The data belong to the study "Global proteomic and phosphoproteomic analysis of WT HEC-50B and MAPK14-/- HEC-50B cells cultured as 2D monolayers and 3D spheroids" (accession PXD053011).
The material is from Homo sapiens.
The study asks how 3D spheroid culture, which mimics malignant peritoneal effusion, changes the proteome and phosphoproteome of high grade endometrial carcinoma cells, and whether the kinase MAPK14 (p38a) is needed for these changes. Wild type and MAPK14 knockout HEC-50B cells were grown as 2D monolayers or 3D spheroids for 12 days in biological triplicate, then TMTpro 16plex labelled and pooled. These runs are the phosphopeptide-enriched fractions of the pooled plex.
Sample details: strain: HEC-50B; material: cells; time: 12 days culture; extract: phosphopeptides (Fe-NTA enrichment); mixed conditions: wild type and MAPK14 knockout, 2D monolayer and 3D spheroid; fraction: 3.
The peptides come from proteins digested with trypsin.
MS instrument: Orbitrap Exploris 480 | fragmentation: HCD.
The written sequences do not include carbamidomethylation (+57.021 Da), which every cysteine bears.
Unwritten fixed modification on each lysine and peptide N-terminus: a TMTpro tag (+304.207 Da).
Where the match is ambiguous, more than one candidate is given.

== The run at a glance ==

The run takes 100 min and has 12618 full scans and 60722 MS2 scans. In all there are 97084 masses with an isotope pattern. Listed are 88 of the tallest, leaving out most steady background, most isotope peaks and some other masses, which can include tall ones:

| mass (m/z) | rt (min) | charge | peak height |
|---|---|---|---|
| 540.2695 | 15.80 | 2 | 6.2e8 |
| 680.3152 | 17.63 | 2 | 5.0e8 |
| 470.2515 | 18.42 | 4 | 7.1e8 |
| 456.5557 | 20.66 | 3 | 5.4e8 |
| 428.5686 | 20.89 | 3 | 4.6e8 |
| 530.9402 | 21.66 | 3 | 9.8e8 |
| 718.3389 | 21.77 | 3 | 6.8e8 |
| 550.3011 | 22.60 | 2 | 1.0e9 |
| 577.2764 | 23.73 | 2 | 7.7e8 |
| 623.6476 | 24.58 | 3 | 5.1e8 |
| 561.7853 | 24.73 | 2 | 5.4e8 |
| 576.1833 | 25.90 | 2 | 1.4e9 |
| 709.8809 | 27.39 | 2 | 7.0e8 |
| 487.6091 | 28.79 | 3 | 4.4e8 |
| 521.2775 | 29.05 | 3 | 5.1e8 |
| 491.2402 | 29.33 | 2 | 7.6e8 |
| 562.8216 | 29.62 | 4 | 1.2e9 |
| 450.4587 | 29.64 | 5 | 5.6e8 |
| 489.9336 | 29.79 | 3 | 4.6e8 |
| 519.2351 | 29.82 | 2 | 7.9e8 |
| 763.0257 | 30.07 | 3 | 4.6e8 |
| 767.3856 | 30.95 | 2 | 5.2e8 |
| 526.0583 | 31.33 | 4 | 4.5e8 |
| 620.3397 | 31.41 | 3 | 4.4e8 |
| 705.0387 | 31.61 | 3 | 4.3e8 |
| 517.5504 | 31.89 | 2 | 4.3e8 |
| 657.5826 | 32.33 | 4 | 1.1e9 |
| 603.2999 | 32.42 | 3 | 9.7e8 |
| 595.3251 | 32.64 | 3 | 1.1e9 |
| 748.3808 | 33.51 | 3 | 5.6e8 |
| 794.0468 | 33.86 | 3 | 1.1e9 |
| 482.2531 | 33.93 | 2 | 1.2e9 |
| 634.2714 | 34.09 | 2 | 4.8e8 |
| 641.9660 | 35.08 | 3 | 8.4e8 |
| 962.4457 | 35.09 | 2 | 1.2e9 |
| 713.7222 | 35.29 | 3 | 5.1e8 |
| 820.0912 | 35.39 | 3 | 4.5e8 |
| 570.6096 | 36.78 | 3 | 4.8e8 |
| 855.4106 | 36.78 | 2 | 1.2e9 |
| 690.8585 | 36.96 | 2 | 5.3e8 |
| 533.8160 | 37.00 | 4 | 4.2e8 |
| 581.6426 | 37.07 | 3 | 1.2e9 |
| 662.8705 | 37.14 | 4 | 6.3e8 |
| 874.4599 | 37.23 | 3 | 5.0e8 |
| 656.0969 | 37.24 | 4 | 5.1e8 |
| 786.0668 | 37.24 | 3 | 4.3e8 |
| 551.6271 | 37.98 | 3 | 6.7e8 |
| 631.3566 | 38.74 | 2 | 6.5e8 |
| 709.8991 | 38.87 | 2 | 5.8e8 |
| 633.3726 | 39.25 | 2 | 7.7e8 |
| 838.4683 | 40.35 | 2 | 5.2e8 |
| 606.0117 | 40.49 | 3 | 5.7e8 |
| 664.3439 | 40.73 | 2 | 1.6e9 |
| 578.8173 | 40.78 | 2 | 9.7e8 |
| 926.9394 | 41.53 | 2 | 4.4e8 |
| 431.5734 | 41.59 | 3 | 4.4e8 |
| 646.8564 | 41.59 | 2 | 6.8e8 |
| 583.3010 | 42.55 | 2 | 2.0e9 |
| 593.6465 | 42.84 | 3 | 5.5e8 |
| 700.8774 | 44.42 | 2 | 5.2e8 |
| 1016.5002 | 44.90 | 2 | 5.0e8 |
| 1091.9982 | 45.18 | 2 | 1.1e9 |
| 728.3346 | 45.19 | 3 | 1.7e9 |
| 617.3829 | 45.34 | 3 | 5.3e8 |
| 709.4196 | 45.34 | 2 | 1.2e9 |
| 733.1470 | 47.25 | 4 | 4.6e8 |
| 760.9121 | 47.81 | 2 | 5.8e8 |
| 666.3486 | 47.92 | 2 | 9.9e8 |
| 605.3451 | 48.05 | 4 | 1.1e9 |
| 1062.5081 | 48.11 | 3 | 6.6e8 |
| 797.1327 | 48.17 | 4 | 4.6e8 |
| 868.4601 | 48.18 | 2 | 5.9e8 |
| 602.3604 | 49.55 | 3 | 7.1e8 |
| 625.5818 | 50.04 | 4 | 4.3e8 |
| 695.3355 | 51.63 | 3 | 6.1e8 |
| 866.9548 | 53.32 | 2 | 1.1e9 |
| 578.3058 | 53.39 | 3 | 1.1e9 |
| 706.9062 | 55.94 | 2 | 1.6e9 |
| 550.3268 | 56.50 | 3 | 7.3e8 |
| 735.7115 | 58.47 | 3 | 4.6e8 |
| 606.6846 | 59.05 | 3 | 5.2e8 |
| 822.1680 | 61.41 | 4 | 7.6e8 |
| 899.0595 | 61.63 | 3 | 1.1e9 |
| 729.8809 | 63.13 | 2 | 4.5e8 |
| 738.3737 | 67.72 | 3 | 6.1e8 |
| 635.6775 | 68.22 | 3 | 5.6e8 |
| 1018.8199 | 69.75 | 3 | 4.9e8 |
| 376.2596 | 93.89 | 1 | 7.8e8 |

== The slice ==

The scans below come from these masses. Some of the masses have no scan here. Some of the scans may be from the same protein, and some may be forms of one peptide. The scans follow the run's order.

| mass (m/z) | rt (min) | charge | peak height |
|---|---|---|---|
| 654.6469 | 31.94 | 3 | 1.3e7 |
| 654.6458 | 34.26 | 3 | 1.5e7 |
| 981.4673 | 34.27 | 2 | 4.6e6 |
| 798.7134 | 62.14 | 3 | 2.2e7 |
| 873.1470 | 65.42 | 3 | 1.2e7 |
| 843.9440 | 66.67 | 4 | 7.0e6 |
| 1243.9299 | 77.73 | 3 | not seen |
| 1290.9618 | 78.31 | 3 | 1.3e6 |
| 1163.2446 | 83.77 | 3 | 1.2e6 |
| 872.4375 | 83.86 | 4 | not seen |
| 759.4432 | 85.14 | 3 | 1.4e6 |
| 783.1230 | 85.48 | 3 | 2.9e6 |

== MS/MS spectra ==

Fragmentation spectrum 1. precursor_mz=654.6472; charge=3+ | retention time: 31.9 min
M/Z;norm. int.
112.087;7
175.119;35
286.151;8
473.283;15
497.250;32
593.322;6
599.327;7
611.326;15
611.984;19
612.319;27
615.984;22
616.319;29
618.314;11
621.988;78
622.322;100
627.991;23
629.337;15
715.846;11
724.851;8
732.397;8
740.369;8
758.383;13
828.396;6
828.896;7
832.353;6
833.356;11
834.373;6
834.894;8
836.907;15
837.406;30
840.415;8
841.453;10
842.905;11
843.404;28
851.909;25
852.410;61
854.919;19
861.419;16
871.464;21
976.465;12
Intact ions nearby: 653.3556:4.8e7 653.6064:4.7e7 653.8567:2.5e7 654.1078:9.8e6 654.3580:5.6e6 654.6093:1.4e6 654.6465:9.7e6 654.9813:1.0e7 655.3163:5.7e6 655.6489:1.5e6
Interpretation: SSGGREDLESS[Phospho]GLQR
Conf.: 0.70
Runners-up: SSGGREDLES[Phospho]SGLQR 0.30
The doubt is over which residue is modified.
Fragment assignments, taking the likeliest candidate: {"622.322": "prec-H3PO4+++ isotope", "621.988": "prec-H3PO4+++", "175.119": "y1+", "497.250": "b7++", "871.464": "y8-H3PO4+", "473.283": "y4+", "629.337": "y6-H3PO4+", "758.383": "y7-H3PO4+", "976.465": "b7-NH3+", "618.314": "b9++", "286.151": "y2-NH3+", "732.397": "b5-NH3+", "724.851": "b12-H3PO4++", "112.087": "imm(R-NH3)", "593.322": "b4+"}

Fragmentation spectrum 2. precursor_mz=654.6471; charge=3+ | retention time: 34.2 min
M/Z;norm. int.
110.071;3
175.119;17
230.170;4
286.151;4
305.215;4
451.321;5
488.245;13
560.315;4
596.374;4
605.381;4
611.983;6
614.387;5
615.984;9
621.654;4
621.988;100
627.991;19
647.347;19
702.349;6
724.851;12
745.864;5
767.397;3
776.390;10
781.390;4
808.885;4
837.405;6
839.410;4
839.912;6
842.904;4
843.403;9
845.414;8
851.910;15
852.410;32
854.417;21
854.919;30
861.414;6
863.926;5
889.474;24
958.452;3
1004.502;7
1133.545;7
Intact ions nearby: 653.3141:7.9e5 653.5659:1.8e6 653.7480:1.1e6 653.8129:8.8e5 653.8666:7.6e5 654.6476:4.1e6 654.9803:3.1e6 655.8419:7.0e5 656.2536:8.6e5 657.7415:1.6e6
Interpretation: S[Phospho]SGGREDLESSGLQR
Conf.: 0.90
Runners-up: SS[Phospho]GGREDLESSGLQR 0.10
The doubt is over which residue is modified.
Fragment assignments, taking the likeliest candidate: {"621.988": "prec-H3PO4+++", "889.474": "y8+", "647.347": "y6+", "175.119": "y1+", "488.245": "b7-H3PO4++", "724.851": "b12-H3PO4++", "776.390": "y7+", "1133.545": "y10+", "1004.502": "y9+", "702.349": "y13++", "745.864": "y14++", "781.390": "b13-H3PO4++", "305.215": "cleaved tag", "286.151": "y2-NH3+", "560.315": "y5+"}

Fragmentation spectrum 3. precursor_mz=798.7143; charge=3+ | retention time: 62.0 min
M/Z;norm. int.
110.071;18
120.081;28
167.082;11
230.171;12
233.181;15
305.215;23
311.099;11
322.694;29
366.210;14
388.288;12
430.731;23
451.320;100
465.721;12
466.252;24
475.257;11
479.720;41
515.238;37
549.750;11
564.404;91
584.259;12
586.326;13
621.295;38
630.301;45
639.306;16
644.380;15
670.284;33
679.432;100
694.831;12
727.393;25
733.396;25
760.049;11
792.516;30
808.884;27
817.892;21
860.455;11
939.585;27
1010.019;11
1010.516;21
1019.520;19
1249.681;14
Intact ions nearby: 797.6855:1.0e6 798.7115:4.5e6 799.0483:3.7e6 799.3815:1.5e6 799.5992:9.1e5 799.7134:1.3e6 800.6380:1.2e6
Interpretation: RNS[Phospho]SEAS[Phospho]SGDFLDLK
Conf.: 0.90
Runners-up: RNS[Phospho]SEASS[Phospho]GDFLDLK 0.05
The doubt is over which residue is modified.
Fragment assignments, taking the likeliest candidate: {"451.320": "y1+", "679.432": "y3+", "564.404": "y2+", "479.720": "b5++", "515.238": "b6++", "792.516": "y4+", "322.694": "b3-H3PO4++", "120.081": "imm(F)", "939.585": "y5+", "466.252": "b6-H3PO4++", "430.731": "b5-H3PO4++", "305.215": "cleaved tag", "817.892": "y12-H2O++", "644.380": "b3-H3PO4+", "366.210": "b4-H3PO4++", "860.455": "b5-H3PO4+", "549.750": "b7-H3PO4++"}

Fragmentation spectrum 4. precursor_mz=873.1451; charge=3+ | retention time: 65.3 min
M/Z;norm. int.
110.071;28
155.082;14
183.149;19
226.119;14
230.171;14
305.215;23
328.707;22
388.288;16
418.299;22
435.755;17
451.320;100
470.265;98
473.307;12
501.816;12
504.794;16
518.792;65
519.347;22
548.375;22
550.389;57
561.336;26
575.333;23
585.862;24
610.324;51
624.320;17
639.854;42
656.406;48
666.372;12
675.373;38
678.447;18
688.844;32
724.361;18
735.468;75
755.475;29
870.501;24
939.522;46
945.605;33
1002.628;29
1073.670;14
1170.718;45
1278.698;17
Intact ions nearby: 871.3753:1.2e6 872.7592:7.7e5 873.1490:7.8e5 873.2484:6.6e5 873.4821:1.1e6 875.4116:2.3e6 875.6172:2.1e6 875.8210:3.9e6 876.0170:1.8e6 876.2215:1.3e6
Interpretation: LTHVDS[Phospho]PLEAPAGPLGQVK
Conf.: 0.99
Fragment assignments: {"451.320": "y1+", "470.265": "b6-H3PO4++", "735.468": "y4+", "518.792": "b7-H3PO4++", "550.389": "y2+", "656.406": "b3+", "939.522": "b6-H3PO4+", "1170.718": "y9+", "639.854": "b9-H3PO4++", "675.373": "b10-H3PO4++", "945.605": "y6+", "688.844": "b9++", "1002.628": "y7+", "755.475": "b4+", "110.071": "imm(H)", "585.862": "y9++", "870.501": "b5+", "575.333": "b8-H3PO4++", "305.215": "cleaved tag", "519.347": "b2+", "418.299": "b1+", "328.707": "b3++", "678.447": "y3+", "724.361": "b10++", "435.755": "b5++", "1278.698": "b9-H3PO4+", "624.320": "b8++", "1073.670": "y8+", "226.119": "internal-PAG", "155.082": "internal-GP", "473.307": "y6++", "501.816": "y7++"}

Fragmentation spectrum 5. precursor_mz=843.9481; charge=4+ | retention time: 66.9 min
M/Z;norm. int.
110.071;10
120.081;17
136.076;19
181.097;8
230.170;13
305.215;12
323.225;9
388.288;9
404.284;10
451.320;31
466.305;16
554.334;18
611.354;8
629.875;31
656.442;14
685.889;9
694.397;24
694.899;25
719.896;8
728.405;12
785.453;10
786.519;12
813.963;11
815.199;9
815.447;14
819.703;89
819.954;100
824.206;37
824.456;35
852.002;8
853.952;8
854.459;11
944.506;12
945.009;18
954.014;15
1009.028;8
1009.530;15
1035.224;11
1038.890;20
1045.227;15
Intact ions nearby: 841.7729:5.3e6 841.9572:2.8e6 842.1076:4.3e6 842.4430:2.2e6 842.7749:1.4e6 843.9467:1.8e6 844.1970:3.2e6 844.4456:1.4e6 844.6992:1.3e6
Interpretation: VLRPPGGGS[Phospho]NFSLGFDEPTEQPVRK
Conf.: 0.90
Fragment assignments: {"451.320": "y1+", "629.875": "y8++", "694.899": "y9++ isotope", "694.397": "y9++", "554.334": "b9-H3PO4++", "945.009": "y14-H2O++", "120.081": "imm(F)", "466.305": "y5++", "1009.530": "b17-H3PO4++ isotope", "954.014": "y14++", "656.442": "b3-NH3+", "305.215": "cleaved tag", "944.506": "b16-H3PO4++", "786.519": "y4-NH3+", "728.405": "b12-H3PO4++", "854.459": "y12++ isotope", "404.284": "b1+", "685.889": "y9-NH3++", "611.354": "b10-H3PO4++", "853.952": "y12++", "1009.028": "b17-H3PO4++"}

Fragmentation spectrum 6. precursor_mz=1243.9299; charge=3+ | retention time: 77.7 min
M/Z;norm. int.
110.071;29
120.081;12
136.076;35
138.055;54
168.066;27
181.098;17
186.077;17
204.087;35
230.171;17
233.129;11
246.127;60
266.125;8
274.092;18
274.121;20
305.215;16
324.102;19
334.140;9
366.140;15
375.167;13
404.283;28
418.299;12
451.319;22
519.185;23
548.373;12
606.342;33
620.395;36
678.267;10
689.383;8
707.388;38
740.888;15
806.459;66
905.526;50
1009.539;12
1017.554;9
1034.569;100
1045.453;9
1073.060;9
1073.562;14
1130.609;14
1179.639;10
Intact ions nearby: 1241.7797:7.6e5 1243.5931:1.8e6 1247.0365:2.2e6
Interpretation: VSDTVVEPYNATLSVHQLVENTDETYCIDN
Conf.: 0.60
Fragment assignments: {"1034.569": "b7+", "806.459": "b5+", "246.127": "internal-CI-CO", "905.526": "b6+", "707.388": "b4+", "136.076": "imm(Y)", "606.342": "b3+", "110.071": "imm(H)", "404.283": "b1+", "274.121": "internal-CI", "324.102": "internal-YC", "305.215": "cleaved tag", "1073.562": "b17++ isotope", "375.167": "internal-PYN", "1073.060": "b17++", "266.125": "internal-HQ", "689.383": "b4-H2O+"}

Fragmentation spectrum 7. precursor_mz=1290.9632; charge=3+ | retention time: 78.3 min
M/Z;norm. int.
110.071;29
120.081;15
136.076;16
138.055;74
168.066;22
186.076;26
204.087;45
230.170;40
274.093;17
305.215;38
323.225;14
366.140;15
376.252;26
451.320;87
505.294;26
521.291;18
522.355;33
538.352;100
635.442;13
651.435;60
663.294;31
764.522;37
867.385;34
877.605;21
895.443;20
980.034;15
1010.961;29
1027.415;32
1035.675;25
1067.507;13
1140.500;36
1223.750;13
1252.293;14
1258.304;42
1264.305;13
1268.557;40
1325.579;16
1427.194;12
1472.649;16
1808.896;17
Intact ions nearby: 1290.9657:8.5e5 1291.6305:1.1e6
Interpretation: AESCDCLQGFQLTHS[Phospho]LGGGTGSGMGTLLISK
Conf.: 0.80
Runners-up: AESCDCLQGFQLT[Phospho]HSLGGGTGSGMGTLLISK 0.10
The doubt is over which residue is modified.
Fragment assignments, taking the likeliest candidate: {"538.352": "y2+", "451.320": "y1+", "651.435": "y3+", "1258.304": "prec-H3PO4+++", "1268.557": "b8+", "305.215": "cleaved tag", "764.522": "y4+", "1140.500": "b7+", "867.385": "b5+", "1027.415": "b6+", "1010.961": "b15-H3PO4++", "110.071": "imm(H)", "505.294": "b2+", "376.252": "b1+", "1035.675": "y7+", "877.605": "y5+", "1472.649": "b10+", "1325.579": "b9+", "120.081": "imm(F)", "980.034": "y18-H3PO4++", "1067.507": "b16-H3PO4++"}

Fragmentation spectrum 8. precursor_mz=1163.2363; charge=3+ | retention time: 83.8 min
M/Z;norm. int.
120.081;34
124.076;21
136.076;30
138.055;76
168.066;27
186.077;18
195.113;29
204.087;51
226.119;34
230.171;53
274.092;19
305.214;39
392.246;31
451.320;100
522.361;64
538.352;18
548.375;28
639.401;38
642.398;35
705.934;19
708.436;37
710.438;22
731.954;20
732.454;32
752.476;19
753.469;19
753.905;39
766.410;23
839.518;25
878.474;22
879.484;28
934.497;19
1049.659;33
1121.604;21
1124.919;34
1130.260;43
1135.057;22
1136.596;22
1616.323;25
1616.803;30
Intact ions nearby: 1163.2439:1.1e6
Interpretation: SGPFGQIFRPDN[Deamidated]FVFGQS[Phospho]GAGNNWAK
Conf.: 0.75
Runners-up: SGPFGQIFRPDNFVFGQ[Deamidated]S[Phospho]GAGNNWAK 0.05
Fragment assignments, taking the likeliest candidate: {"451.320": "y1+", "522.361": "y2+", "305.214": "cleaved tag", "753.905": "b11++", "708.436": "y3+", "120.081": "imm(F)", "392.246": "b1+", "878.474": "b6+", "1121.604": "y8+"}

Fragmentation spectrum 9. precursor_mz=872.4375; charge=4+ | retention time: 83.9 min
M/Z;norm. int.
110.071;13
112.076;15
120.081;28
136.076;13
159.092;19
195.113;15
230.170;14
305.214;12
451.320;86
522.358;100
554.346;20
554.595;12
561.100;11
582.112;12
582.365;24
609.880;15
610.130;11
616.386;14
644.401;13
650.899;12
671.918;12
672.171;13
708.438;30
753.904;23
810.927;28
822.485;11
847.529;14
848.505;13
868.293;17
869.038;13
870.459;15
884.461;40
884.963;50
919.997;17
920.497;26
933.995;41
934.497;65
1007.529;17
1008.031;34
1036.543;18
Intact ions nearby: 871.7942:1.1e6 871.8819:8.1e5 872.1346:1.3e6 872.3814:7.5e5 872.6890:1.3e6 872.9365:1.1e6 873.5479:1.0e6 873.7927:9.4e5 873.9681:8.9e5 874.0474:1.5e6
Interpretation: SGPFGQIFRPDNFVFGQS[Phospho]GAGNNWAK
Conf.: 0.90
Fragment assignments: {"522.358": "y2+", "451.320": "y1+", "934.497": "b14++ isotope", "884.963": "y14-H3PO4++", "933.995": "b14++", "884.461": "b13++", "1008.031": "b15++ isotope", "708.438": "y3+", "810.927": "b12++", "120.081": "imm(F)", "753.904": "b11++", "159.092": "imm(W)", "1007.529": "b15++", "305.214": "cleaved tag", "822.485": "y4+"}

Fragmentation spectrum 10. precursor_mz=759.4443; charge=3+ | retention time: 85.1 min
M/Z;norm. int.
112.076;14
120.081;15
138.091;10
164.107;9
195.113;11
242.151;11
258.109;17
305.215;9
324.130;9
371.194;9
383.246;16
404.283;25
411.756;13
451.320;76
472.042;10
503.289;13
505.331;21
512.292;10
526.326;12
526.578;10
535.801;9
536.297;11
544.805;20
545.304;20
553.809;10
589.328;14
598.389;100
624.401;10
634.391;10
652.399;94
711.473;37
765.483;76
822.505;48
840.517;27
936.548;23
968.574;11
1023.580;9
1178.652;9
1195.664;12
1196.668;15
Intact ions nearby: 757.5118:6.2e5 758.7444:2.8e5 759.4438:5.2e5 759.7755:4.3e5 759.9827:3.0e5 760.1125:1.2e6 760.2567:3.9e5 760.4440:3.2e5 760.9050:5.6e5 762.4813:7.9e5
Interpretation: VTFIGNSTAIQELFK
Conf.: 0.99
Fragment assignments: {"598.389": "y2+", "652.399": "b3+", "451.320": "y1+", "765.483": "b4+", "822.505": "b5+", "711.473": "y3+", "840.517": "y4+", "404.283": "b1+", "936.548": "b6+", "505.331": "b2+", "258.109": "internal-QE", "1196.668": "b9+ isotope", "120.081": "imm(F)", "411.756": "y4-H2O++", "1195.664": "b9+", "242.151": "internal-IQ", "968.574": "y5+", "634.391": "b3-H2O+", "624.401": "a3+", "305.215": "cleaved tag", "371.194": "internal-IQE", "1023.580": "b7+"}

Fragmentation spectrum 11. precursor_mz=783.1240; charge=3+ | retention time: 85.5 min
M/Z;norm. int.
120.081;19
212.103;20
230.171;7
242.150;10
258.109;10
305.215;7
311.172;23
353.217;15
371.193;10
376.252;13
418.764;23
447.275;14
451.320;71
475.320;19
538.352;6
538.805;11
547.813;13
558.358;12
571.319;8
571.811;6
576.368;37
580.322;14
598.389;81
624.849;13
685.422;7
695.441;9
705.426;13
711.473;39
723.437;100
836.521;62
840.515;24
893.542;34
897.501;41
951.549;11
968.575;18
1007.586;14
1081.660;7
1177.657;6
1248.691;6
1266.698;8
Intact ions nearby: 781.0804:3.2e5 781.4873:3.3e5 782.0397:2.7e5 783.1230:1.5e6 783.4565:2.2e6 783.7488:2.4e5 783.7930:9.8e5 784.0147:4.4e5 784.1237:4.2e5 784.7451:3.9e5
Relative to scan 10, this peptide measures about 71.04 Da heavier. The peaks in common include scan 10's y1+, y2+, y3+, y4+ and y5+. Moved by the same mass: that scan's b1+ to 475.320 (b2+ here), b2+ to 576.368 (b3+ here), b3+ to 723.437 (b4+ here), b4+ to 836.521 (b5+ here), b5+ to 893.542 (b6+ here).
Interpretation: AVTFIGNSTAIQELFK
Conf.: 0.99
Fragment assignments: {"723.437": "b4+", "598.389": "y2+", "451.320": "y1+", "836.521": "b5+", "711.473": "y3+", "576.368": "b3+", "893.542": "b6+", "840.515": "y4+", "475.320": "b2+", "120.081": "imm(F)", "968.575": "y5+", "1007.586": "b7+", "376.252": "b1+", "705.426": "b4-H2O+", "558.358": "b3-H2O+", "951.549": "y5-NH3+", "258.109": "internal-QE", "242.150": "internal-IQ", "371.193": "internal-IQE", "695.441": "a4+", "1266.698": "b10+", "305.215": "cleaved tag", "1081.660": "y6+", "1177.657": "b9-H2O+", "1248.691": "b10-H2O+"}

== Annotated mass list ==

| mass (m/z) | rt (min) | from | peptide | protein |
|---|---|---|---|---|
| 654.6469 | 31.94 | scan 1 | SSGGREDLESS[Phospho]GLQR (site uncertain) | JPT1 |
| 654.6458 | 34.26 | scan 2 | S[Phospho]SGGREDLESSGLQR (site uncertain) | JPT1 |
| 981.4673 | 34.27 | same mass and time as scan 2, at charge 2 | S[Phospho]SGGREDLESSGLQR (site uncertain) | JPT1 |
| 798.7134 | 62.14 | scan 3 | RNS[Phospho]SEAS[Phospho]SGDFLDLK (site uncertain) | JPT1 |
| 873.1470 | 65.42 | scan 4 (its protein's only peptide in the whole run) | LTHVDS[Phospho]PLEAPAGPLGQVK | ESYT1 (rests on one peptide) |
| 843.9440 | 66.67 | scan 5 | VLRPPGGGS[Phospho]NFSLGFDEPTEQPVRK | JPT1 |
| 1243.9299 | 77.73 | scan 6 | VSDTVVEPYNATLSVHQLVENTDETYCIDN (uncertain) | TUBB (or a close relative), if the peptide is right |
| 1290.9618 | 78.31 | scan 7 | AESCDCLQGFQLTHS[Phospho]LGGGTGSGMGTLLISK (site uncertain) | TUBB (or a close relative) |
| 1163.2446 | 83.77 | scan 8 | SGPFGQIFRPDN[Deamidated]FVFGQS[Phospho]GAGNNWAK (uncertain) | TUBB (or a close relative), if the peptide is right |
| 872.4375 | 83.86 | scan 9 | SGPFGQIFRPDNFVFGQS[Phospho]GAGNNWAK | TUBB (or a close relative) |
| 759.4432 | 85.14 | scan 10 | VTFIGNSTAIQELFK | TUBB |
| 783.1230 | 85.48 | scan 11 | AVTFIGNSTAIQELFK | TUBB |

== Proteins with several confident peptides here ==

- Scans 1, 2, 3 and 5: 3 peptides of Jupiter microtubule associated homolog 1 (JPT1, Q9UK76). These scans cover residues 20-44 and 70-99 of its 154 residues.
- Scans 7, 9, 10 and 11: 4 peptides of Tubulin beta chain (TUBB, P07437). These scans cover residues 78-103, 124-154 and 364-379 of its 444 residues. 2 of the peptides could also come from a close relative. Scans 6 and 8 may belong here too.